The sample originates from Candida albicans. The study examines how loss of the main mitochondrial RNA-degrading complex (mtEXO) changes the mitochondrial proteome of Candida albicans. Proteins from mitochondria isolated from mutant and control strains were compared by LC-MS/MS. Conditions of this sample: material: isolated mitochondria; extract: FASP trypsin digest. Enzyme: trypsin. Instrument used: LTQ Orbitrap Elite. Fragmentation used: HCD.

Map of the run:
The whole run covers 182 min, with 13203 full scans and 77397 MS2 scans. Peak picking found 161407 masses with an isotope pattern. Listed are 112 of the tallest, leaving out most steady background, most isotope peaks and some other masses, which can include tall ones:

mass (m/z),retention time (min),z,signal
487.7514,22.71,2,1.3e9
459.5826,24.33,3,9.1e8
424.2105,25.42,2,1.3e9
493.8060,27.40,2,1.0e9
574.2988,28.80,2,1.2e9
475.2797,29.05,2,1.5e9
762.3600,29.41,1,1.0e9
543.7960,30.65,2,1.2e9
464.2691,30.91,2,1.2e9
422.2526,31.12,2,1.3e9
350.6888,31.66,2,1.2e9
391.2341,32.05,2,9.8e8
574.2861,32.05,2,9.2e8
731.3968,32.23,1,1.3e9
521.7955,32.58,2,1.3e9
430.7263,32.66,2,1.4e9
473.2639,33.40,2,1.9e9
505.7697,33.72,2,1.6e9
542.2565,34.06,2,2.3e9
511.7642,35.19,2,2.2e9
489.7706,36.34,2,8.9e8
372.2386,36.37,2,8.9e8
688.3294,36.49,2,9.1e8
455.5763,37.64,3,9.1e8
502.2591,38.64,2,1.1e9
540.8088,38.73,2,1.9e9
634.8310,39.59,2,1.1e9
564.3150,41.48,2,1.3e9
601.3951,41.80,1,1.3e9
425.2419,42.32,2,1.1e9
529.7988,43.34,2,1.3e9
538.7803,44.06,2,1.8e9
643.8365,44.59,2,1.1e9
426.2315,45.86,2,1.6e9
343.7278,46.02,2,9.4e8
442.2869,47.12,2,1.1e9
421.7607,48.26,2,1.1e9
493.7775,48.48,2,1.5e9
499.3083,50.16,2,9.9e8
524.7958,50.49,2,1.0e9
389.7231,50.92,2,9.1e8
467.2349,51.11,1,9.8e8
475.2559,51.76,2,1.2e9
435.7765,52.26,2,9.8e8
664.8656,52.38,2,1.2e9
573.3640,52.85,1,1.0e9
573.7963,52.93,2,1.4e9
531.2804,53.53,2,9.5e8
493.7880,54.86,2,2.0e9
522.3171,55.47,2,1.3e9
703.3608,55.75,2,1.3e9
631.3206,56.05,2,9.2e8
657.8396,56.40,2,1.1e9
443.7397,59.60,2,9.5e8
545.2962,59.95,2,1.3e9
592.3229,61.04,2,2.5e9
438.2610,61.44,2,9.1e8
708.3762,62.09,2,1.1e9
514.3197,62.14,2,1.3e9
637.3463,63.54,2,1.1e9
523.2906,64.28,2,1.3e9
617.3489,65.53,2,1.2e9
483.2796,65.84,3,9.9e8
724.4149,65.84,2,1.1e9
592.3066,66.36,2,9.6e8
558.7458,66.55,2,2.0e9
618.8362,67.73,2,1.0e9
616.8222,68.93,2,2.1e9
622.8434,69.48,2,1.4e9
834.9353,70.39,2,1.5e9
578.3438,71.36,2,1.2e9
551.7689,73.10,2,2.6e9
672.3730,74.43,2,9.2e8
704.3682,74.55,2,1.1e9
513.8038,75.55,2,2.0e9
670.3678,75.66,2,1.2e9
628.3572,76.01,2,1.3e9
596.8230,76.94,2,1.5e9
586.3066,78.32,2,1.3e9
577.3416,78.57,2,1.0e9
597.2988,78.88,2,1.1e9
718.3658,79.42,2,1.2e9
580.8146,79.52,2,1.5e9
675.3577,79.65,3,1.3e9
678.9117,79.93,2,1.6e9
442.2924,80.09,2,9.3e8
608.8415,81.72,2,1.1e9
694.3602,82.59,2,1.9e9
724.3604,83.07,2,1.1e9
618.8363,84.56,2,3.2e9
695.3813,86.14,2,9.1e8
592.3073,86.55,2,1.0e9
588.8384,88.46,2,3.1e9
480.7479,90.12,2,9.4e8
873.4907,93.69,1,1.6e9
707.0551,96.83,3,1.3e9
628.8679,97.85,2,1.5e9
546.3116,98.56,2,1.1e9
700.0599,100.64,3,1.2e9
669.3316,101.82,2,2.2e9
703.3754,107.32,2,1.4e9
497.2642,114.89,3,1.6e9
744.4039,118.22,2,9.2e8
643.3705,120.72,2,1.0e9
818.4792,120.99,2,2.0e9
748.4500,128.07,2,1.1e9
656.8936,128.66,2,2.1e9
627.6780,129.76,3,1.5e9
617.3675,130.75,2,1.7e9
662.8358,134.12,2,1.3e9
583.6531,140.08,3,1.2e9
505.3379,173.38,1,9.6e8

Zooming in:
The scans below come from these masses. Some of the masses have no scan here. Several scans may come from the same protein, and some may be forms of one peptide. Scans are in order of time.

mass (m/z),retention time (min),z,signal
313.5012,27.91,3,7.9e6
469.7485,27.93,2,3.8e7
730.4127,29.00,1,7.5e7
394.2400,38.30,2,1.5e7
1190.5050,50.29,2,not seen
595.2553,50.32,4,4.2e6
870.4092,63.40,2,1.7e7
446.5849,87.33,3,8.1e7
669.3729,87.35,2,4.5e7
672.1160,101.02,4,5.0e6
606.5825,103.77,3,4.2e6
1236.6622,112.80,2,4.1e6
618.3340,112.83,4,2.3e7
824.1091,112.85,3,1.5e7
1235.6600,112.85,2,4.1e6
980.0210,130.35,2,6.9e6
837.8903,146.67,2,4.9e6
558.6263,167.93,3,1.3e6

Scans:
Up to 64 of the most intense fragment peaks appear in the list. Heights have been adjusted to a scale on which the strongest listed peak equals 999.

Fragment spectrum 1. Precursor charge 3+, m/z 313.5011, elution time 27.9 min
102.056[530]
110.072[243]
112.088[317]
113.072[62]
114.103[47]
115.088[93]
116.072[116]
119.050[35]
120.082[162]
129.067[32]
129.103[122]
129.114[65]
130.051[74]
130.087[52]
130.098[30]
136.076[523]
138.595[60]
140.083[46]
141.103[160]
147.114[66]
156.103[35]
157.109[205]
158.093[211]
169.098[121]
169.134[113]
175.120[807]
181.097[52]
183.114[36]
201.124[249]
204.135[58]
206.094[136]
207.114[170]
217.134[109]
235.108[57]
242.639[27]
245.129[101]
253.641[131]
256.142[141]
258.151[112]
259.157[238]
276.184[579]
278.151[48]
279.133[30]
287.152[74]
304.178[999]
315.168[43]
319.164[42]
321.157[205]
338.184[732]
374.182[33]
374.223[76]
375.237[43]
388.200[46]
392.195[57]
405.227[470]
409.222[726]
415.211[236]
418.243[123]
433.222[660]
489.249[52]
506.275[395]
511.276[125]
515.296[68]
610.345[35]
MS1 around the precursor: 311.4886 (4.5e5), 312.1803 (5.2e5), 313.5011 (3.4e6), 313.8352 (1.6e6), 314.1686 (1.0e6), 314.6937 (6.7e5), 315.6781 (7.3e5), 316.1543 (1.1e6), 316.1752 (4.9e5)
Assignments:
| m/z | ion |
|---|---|
| 175.120 | y1 +R |
| 338.184 | y2 +Y |
| 409.222 | y3 +A |
| 506.275 | y4 +P |
| 253.641 | y4^2 |
| 304.178 | b2 +RF |
| 433.222 | b3 +E |
| 157.109 | y1-18 |
| 158.093 | y1-17 |
| 321.157 | y2-17 |
| 392.195 | y3-17 |
| 489.249 | y4-17 |
| 245.129 | y4-17^2 |
| 287.152 | b2-17 |
| 415.211 | b3-18 |
| 374.182 | b6-17^2 |
| 129.114 | a1 |
| 276.184 | a2 |
| 405.227 | a3 |
| 141.103 | PA-28 internal |
| 169.098 | PA internal |
| 207.114 | AY-28 internal |
| 235.108 | AY internal |
| 102.056 | immonium E |
| 112.088 | immonium R-17 |
| 120.082 | immonium F |
| 136.076 | immonium Y |
Suggested sequence: RFEPAYR
Probability correct: 0.99

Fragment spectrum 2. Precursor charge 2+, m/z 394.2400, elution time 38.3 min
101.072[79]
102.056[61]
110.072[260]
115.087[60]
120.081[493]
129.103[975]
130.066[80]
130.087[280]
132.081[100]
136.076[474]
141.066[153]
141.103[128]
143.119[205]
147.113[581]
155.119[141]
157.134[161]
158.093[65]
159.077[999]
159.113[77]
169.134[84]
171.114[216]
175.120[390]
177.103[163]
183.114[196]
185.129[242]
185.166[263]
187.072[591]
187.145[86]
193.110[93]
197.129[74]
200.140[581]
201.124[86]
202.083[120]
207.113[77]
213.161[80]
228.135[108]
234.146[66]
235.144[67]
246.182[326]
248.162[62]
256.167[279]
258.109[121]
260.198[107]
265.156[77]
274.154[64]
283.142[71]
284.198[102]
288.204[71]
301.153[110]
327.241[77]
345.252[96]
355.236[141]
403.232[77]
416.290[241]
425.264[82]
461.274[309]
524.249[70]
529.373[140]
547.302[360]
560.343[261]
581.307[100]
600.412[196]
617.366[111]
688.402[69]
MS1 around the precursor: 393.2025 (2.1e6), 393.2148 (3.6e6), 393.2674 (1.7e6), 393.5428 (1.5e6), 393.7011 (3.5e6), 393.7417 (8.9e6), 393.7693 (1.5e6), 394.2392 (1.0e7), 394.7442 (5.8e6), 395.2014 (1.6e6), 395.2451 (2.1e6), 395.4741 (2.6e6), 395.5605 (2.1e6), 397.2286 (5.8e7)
Assignments:
| m/z | ion |
|---|---|
| 175.120 | y1 +R |
| 403.232 | y3 +ID |
| 617.366 | y5 +TL |
| 688.402 | y6 +A |
| 171.114 | b2 +VA |
| 158.093 | y1-17 |
| 143.119 | a2 |
Suggested sequence: VATLIDR
Probability correct: 0.60
Runners-up: DAAIAVVK selected as M+1, 0.20; another sequence or form, 0.20
Different peptides fit this precursor.

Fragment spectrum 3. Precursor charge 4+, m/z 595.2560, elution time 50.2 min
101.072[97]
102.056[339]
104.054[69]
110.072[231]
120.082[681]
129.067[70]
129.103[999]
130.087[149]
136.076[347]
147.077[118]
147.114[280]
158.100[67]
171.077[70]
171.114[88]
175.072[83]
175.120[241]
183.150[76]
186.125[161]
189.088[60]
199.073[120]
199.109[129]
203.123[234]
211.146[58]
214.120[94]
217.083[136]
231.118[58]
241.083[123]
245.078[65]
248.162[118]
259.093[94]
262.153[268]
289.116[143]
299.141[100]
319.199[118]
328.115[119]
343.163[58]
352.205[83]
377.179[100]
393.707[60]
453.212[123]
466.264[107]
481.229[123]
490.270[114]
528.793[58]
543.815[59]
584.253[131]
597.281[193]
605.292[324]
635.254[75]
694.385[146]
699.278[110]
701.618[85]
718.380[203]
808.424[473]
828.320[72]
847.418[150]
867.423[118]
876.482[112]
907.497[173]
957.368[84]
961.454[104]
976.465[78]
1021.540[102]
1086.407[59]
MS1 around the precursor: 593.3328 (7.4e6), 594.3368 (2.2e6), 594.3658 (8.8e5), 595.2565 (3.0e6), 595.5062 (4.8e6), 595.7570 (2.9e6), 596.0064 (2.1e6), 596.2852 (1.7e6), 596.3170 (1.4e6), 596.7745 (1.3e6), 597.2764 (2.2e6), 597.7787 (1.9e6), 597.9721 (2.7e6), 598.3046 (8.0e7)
Assignments:
| m/z | ion |
|---|---|
| 175.120 | y1 +R |
| 453.212 | y3 +YD |
| 584.253 | y4 +M |
| 699.278 | y5 +D |
| 828.320 | y6 +E |
| 957.368 | y7 +E |
| 1086.407 | y8 +E |
| 701.618 | y17^3 |
| 102.056 | immonium E |
| 104.054 | immonium M |
| 110.072 | immonium H |
| 120.082 | immonium F |
| 136.076 | immonium Y |
Suggested sequence: FKDETDHGFSKEEEDMYDR
Probability correct: 0.90

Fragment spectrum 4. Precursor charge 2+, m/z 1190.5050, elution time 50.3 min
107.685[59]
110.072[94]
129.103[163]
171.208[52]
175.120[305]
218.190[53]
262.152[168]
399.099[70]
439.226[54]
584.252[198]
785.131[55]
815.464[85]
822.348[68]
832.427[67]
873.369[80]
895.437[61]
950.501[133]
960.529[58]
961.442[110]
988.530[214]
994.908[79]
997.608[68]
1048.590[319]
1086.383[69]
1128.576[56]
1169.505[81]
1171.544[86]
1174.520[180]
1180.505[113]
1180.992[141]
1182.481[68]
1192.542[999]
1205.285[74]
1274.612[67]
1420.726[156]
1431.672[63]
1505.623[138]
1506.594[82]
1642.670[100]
Assignments:
| m/z | ion |
|---|---|
| 175.120 | y1 +R |
| 584.252 | y4 +MYD |
| 1086.383 | y8 |
| 1505.623 | y12 |
| 1642.670 | y13 +H |
| 873.369 | b7 |
| 1180.505 | precursor-18^2 |
| 1180.992 | precursor-17^2 |
| 110.072 | immonium H |
Suggested sequence: FKDETDHGFSKEEEDMYDR selected as M+2
Probability correct: 0.90

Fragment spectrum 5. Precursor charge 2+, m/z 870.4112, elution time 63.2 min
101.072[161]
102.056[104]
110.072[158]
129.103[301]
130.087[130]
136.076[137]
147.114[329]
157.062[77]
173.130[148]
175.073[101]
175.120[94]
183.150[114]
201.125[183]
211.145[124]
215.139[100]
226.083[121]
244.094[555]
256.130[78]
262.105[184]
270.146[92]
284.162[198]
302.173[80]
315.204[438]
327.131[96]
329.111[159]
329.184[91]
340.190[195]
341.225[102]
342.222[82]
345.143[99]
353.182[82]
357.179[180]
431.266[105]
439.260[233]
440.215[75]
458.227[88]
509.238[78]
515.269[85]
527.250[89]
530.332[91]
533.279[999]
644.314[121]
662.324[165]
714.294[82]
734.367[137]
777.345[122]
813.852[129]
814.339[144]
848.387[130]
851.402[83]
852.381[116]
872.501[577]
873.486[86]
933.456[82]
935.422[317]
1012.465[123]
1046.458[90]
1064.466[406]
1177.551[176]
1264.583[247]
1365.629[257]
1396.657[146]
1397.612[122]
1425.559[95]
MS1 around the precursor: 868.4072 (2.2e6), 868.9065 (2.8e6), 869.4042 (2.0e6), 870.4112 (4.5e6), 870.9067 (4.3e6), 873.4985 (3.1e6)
Assignments:
| m/z | ion |
|---|---|
| 147.114 | y1 +K |
| 533.279 | y5 |
| 662.324 | y6 +E |
| 777.345 | y7 +D |
| 848.387 | y8 +A |
| 935.422 | y9 +S |
| 1064.466 | y10 +E |
| 1177.551 | y11 +I |
| 1264.583 | y12 +S |
| 1365.629 | y13 +T |
| 175.073 | b2 +SS |
| 262.105 | b3 +S |
| 129.103 | y1-18 |
| 130.087 | y1-17 |
| 515.269 | y5-18 |
| 644.314 | y6-18 |
| 1046.458 | y10-18 |
| 157.062 | b2-18 |
| 244.094 | b3-18 |
| 357.179 | b4-18 |
| 458.227 | b5-18 |
| 173.130 | SI-28 internal |
| 201.125 | SI internal |
| 215.139 | IT internal |
| 256.130 | PGT internal |
| 284.162 | SIT-18 internal |
| 302.173 | SIT internal |
| 102.056 | immonium E |
Suggested sequence: SSSITSIESADEPGTMK
Probability correct: 0.99

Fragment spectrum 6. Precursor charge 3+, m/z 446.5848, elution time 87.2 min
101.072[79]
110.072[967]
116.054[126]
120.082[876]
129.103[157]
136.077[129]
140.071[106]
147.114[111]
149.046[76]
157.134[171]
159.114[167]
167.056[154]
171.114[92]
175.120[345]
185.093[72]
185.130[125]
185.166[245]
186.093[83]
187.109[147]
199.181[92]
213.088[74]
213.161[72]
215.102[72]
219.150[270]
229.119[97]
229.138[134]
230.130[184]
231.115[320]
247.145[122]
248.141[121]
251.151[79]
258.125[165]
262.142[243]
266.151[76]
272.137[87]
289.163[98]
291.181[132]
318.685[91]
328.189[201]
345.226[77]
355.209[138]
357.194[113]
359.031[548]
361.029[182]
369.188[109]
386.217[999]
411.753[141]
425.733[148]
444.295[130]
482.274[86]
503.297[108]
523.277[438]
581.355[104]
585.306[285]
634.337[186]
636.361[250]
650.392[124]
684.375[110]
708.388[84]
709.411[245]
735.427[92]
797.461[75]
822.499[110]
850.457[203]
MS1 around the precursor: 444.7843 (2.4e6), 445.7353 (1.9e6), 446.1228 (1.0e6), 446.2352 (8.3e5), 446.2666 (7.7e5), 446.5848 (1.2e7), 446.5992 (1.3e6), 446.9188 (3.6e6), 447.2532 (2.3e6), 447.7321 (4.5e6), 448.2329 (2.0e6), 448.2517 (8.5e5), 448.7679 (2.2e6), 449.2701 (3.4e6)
Assignments:
| m/z | ion |
|---|---|
| 175.120 | y1 +R |
| 289.163 | y2 +N |
| 386.217 | y3 +P |
| 523.277 | y4 +H |
| 262.142 | y4^2 |
| 636.361 | y5 +L |
| 318.685 | y5^2 |
| 735.427 | y6 +V |
| 850.457 | y7 +D |
| 425.733 | y7^2 |
| 482.274 | y8^2 +I |
| 272.137 | y2-17 |
| 369.188 | y3-17 |
| 258.125 | b2-18 |
| 357.194 | b3-18 |
| 585.306 | b5-18 |
| 684.375 | b6-18 |
| 797.461 | b7-18 |
| 101.072 | a1 |
| 248.141 | a2 |
| 185.166 | VI-28 internal |
| 187.109 | DV-28 internal |
| 213.161 | VI internal |
| 215.102 | DV internal |
| 219.150 | FV-28 internal |
| 229.119 | ID internal |
| 247.145 | FV internal |
| 251.151 | LH internal |
| 328.189 | VID internal |
| 110.072 | immonium H |
| 120.082 | immonium F |
Suggested sequence: QFVIDVLHPNR
Probability correct: 0.99
Looks chimeric with: ETVALLGAHVLGR, charge 3, m/z 445.93; its peaks: y3 345.226, y4 444.295, y5 581.355, y7 709.411, y8 822.499

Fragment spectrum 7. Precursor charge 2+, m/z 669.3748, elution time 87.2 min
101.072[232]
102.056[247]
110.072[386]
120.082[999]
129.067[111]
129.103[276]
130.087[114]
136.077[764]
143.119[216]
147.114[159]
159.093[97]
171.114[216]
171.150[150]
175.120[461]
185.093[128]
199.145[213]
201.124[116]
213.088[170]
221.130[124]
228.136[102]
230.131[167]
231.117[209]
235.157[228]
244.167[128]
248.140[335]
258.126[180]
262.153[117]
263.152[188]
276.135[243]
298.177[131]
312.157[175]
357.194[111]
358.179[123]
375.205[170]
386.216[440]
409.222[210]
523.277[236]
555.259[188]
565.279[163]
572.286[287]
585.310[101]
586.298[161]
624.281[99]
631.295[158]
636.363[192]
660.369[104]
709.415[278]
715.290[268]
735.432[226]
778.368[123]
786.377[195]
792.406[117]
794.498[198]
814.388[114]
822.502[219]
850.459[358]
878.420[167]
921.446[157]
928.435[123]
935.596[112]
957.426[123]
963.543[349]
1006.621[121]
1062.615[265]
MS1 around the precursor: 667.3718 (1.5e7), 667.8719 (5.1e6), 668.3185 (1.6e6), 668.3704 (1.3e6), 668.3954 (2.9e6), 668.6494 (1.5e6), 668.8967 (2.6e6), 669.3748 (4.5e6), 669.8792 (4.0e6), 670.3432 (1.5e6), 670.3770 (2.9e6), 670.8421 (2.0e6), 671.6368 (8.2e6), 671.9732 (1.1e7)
The same neutral mass as scan 6, at another charge and at about the same time. Recurring here: that scan's y1, y3, y4, y5, y6 and y7.
Assignments:
| m/z | ion |
|---|---|
| 175.120 | y1 +R |
| 386.216 | y3 +PN |
| 523.277 | y4 +H |
| 636.363 | y5 +L |
| 735.432 | y6 +V |
| 850.459 | y7 +D |
| 963.543 | y8 +I |
| 1062.615 | y9 +V |
| 276.135 | b2 +QF |
| 375.205 | b3 +V |
| 258.126 | b2-18 |
| 357.194 | b3-18 |
| 358.179 | b3-17 |
| 585.310 | b5-18 |
| 101.072 | a1 |
| 248.140 | a2 |
| 660.369 | precursor-18^2 |
| 110.072 | immonium H |
| 120.082 | immonium F |
Suggested sequence: QFVIDVLHPNR
Probability correct: 0.99

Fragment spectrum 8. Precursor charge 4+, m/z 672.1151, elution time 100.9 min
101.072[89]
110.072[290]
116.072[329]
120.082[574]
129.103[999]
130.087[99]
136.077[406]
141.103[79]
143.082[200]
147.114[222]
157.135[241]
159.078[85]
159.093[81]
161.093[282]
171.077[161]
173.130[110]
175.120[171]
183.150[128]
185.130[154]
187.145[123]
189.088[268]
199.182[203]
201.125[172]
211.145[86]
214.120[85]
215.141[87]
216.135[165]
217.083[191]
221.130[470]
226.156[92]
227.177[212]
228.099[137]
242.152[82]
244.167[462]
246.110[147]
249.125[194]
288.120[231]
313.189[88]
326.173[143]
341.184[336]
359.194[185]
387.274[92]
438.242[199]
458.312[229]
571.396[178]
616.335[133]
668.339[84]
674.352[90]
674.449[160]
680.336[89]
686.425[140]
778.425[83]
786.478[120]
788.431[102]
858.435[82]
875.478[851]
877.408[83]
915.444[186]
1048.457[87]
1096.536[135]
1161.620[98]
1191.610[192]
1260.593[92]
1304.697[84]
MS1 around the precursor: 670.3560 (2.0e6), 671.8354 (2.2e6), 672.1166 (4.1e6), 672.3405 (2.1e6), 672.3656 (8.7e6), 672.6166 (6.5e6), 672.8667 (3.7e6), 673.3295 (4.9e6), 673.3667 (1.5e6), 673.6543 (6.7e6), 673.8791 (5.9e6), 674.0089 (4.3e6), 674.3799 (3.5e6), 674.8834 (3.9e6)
Assignments:
| m/z | ion |
|---|---|
| 147.114 | y1 +K |
| 244.167 | y2 +P |
| 1161.620 | y10 |
| 216.135 | b2 +SK |
| 616.335 | b6 |
| 129.103 | y1-18 |
| 130.087 | y1-17 |
| 226.156 | y2-18 |
| 143.082 | b3-18^2 |
| 101.072 | immonium Q |
| 110.072 | immonium H |
Suggested sequence: SKSEALPLDLDNIKPMDHLQPVPK
Probability correct: 0.60
Runners-up: another sequence or form, 0.40

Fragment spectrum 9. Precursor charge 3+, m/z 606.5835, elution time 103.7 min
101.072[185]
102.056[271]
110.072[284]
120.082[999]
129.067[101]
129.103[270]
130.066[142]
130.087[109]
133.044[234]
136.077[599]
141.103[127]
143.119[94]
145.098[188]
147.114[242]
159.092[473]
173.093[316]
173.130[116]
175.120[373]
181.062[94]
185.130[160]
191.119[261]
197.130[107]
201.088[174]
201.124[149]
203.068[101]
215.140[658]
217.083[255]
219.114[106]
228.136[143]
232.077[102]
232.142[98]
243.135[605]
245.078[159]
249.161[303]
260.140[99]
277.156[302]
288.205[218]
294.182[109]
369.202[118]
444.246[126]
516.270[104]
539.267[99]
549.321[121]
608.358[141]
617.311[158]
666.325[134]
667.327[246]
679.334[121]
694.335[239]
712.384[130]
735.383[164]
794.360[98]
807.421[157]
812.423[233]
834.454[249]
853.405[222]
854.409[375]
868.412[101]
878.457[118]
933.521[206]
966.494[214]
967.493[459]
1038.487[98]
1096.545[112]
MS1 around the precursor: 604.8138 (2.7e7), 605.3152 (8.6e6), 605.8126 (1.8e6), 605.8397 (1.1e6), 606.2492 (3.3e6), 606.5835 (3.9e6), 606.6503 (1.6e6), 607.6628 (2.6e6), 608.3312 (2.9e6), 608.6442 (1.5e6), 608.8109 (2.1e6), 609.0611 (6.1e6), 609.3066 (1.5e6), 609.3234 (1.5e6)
Assignments:
| m/z | ion |
|---|---|
| 175.120 | y1 +R |
| 232.142 | y2 +G |
| 369.202 | y3 +H |
| 516.270 | y4 +F |
| 679.334 | y5 +Y |
| 794.360 | y6 +D |
| 245.078 | b2 +DE |
| 217.083 | a2 |
| 102.056 | immonium E |
| 110.072 | immonium H |
| 120.082 | immonium F |
| 136.077 | immonium Y |
| 159.092 | immonium W |
Suggested sequence: DETWDNDFDYFHGR selected as M+1
Probability correct: 0.90

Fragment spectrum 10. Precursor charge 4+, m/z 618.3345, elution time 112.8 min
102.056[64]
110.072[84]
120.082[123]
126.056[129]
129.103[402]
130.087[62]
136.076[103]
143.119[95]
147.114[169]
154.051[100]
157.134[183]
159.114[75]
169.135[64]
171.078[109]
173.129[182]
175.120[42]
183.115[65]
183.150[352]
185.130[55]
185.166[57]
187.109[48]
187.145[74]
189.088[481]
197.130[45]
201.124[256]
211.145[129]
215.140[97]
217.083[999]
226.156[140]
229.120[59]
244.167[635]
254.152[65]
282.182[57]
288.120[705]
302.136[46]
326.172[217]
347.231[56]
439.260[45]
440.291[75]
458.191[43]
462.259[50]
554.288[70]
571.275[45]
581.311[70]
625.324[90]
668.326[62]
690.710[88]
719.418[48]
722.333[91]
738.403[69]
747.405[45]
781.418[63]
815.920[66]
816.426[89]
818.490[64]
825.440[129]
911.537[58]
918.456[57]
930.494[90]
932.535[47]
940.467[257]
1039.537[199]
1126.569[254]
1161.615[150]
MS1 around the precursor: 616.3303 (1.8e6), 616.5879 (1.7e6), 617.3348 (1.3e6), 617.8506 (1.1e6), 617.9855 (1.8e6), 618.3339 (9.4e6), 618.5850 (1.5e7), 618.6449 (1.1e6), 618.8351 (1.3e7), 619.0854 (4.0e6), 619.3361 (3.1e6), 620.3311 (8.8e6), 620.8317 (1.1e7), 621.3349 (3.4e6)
Assignments:
| m/z | ion |
|---|---|
| 147.114 | y1 +K |
| 244.167 | y2 +P |
| 440.291 | y4 +PV |
| 818.490 | y7 +HLQ |
| 1161.615 | y10 +PMD |
| 581.311 | y10^2 |
| 930.494 | y16^2 |
| 690.710 | y18^3 +PL |
| 217.083 | b2 +SE |
| 288.120 | b3 +A |
| 129.103 | y1-18 |
| 130.087 | y1-17 |
| 226.156 | y2-18 |
| 189.088 | a2 |
| 157.134 | AL-28 internal |
| 169.135 | PV-28 internal |
| 183.150 | LP-28 internal |
| 185.130 | AL internal |
| 197.130 | PV internal |
| 201.124 | LD-28 internal |
| 211.145 | LP internal |
| 229.120 | LD internal |
| 282.182 | ALP internal |
| 326.172 | PLD internal |
| 439.260 | LPLD internal |
| 458.191 | DLDN internal |
| 554.288 | PLDLD internal |
| 668.326 | PLDLDN internal |
| 722.333 | PMDHLQ internal |
| 102.056 | immonium E |
| 110.072 | immonium H |
Suggested sequence: SEALPLDLDNIKPMDHLQPVPK
Probability correct: 0.90

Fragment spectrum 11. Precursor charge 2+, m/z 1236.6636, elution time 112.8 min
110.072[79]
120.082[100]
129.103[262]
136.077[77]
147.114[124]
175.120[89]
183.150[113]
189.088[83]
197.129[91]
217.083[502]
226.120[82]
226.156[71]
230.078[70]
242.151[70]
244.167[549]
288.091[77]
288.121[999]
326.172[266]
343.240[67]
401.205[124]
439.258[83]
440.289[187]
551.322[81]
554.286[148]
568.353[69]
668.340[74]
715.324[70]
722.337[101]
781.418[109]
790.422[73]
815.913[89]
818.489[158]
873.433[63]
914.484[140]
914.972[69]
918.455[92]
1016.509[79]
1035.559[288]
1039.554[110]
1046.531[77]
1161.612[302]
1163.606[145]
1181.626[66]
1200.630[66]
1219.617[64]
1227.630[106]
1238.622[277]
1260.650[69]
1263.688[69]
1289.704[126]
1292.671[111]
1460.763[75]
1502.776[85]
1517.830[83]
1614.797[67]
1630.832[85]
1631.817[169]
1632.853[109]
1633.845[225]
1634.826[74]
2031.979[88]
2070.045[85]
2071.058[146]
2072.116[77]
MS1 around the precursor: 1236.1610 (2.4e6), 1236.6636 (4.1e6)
Assignments:
| m/z | ion |
|---|---|
| 147.114 | y1 +K |
| 244.167 | y2 +P |
| 343.240 | y3 +V |
| 440.289 | y4 +P |
| 568.353 | y5 +Q |
| 818.489 | y7 +HL |
| 1161.612 | y10 +PMD |
| 1289.704 | y11 +K |
| 1035.559 | y18^2 |
| 217.083 | b2 +SE |
| 288.121 | b3 +A |
| 401.205 | b4 +L |
| 1181.626 | b11 |
| 129.103 | y1-18 |
| 226.156 | y2-18 |
| 551.322 | y5-17 |
| 1163.606 | b11-18 |
| 1292.671 | b12-17 |
| 1634.826 | b15-18 |
| 189.088 | a2 |
| 197.129 | PV internal |
| 226.120 | QP internal |
| 230.078 | DN internal |
| 242.151 | LQ internal |
| 326.172 | PLD internal |
| 439.258 | LPLD internal |
| 554.286 | PLDLD internal |
| 722.337 | PMDHLQ internal |
| 110.072 | immonium H |
Suggested sequence: SEALPLDLDNIKPMDHLQPVPK selected as M+2
Probability correct: 0.98

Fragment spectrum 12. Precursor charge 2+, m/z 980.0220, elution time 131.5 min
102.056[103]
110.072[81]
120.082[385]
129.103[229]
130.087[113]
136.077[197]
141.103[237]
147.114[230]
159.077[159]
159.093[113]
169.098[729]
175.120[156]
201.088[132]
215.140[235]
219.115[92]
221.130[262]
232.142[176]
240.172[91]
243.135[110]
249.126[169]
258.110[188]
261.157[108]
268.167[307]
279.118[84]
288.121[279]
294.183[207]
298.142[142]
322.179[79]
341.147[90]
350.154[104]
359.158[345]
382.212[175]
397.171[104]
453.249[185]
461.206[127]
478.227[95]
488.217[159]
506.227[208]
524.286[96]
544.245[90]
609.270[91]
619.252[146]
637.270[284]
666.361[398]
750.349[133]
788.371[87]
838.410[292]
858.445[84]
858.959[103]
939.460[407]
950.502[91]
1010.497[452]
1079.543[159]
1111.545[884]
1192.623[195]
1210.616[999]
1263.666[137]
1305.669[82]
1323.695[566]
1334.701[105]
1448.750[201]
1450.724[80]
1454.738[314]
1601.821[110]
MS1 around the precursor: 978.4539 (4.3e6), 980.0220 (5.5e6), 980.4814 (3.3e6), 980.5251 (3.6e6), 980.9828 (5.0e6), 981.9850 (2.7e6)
Assignments: nothing assigned
Suggested sequence: no reliable match
Several fragments fit a peptide of similar m/z: TGEAFMIVTATGDSTFVGR, charge 2, m/z 980.48; its peaks: b2 159.077, y1 175.120, y2 232.142, b3 288.121, b4 359.158, b5 506.227, y6 666.361, b7 750.349, y8 838.410, y11 1111.545, y13 1323.695, y14 1454.738

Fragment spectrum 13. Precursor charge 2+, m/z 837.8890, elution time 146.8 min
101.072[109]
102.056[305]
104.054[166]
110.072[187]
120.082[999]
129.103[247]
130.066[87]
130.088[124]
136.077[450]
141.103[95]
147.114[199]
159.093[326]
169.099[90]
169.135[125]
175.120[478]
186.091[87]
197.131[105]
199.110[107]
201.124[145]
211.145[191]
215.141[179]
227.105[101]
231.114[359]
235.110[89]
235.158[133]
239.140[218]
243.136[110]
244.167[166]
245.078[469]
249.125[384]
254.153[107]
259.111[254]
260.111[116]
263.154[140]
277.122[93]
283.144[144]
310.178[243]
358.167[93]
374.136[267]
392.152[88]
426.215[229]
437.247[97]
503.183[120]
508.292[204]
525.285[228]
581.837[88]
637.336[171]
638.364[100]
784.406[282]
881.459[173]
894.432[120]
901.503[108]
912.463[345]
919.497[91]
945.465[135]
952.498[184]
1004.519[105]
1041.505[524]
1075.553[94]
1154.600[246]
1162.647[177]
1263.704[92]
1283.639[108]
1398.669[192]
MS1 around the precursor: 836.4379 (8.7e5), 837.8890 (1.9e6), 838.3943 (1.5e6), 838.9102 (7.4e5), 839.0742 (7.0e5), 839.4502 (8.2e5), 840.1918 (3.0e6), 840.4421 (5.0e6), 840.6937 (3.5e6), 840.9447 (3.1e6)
Assignments:
| m/z | ion |
|---|---|
| 175.120 | y1 +R |
| 508.292 | y4 +SFV |
| 637.336 | y5 +E |
| 784.406 | y6 +F |
| 912.463 | y7 +Q |
| 1041.505 | y8 +E |
| 1154.600 | y9 +L |
| 1283.639 | y10 +E |
| 1398.669 | y11 +D |
| 277.122 | b2 +EF |
| 392.152 | b3 +D |
| 259.111 | b2-18 |
| 374.136 | b3-18 |
| 503.183 | b4-18 |
| 102.056 | a1 |
| 249.125 | a2 |
| 215.141 | EL-28 internal |
| 235.110 | SF internal |
| 243.136 | EL internal |
| 245.078 | DE internal |
| 358.167 | DEL internal |
| 101.072 | immonium Q |
| 120.082 | immonium F |
Suggested sequence: EFDELEQFESFVR
Probability correct: 0.99

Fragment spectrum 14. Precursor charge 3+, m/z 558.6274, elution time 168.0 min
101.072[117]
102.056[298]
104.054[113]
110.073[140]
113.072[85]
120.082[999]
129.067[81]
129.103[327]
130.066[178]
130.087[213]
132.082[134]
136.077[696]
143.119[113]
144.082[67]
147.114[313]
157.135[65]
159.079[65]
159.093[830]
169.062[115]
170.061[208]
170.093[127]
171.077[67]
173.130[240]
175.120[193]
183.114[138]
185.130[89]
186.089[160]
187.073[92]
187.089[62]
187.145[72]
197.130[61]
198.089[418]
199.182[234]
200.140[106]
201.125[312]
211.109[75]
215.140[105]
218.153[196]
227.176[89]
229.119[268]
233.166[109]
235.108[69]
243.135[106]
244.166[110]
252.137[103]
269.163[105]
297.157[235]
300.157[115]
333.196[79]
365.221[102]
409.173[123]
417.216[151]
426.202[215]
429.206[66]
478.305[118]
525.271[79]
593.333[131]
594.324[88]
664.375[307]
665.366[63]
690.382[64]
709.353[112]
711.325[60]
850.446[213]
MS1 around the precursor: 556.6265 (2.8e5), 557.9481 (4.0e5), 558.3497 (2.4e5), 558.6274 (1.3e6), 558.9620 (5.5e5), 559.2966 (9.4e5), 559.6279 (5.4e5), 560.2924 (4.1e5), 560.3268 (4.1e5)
Assignments: nothing assigned
Suggested sequence: no peptide assigned

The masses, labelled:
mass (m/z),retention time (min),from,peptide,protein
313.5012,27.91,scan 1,RFEPAYR,RPS24
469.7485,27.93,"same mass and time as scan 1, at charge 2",RFEPAYR,RPS24
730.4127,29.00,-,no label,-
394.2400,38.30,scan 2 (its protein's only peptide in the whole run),VATLIDR (uncertain),"UTP9, if the peptide is right (rests on one peptide)"
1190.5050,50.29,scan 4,FKDETDHGFSKEEEDMYDR selected as M+2,RGI1
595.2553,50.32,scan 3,FKDETDHGFSKEEEDMYDR,RGI1
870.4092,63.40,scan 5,SSSITSIESADEPGTMK,RGI1
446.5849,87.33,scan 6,QFVIDVLHPNR,RPS24
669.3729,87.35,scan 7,QFVIDVLHPNR,RPS24
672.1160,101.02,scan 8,SKSEALPLDLDNIKPMDHLQPVPK (uncertain),"RGI1, if the peptide is right"
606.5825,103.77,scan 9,DETWDNDFDYFHGR selected as M+1,RGI1
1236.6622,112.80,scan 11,SEALPLDLDNIKPMDHLQPVPK selected as M+2,RGI1
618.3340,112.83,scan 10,SEALPLDLDNIKPMDHLQPVPK,RGI1
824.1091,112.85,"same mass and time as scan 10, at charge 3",SEALPLDLDNIKPMDHLQPVPK,RGI1
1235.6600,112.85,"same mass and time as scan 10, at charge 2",SEALPLDLDNIKPMDHLQPVPK,RGI1
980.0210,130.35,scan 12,no label,-
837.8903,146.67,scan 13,EFDELEQFESFVR,RGI1
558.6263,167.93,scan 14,no label,-

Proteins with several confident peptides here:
- Scans 1, 6 and 7: 2 peptides of Small ribosomal subunit protein eS24 (RPS24, Q5A7K0). These scans cover residues 22-32 and 84-90 of its 135 residues.
- Scans 3, 4, 5, 9, 10, 11 and 13: 5 peptides of Respiratory growth induced protein 1 (RGI1, Q59KG2). These scans cover residues 9-30, 33-49, 59-85 and 157-175 of its 201 residues. Scan 8 may belong here too.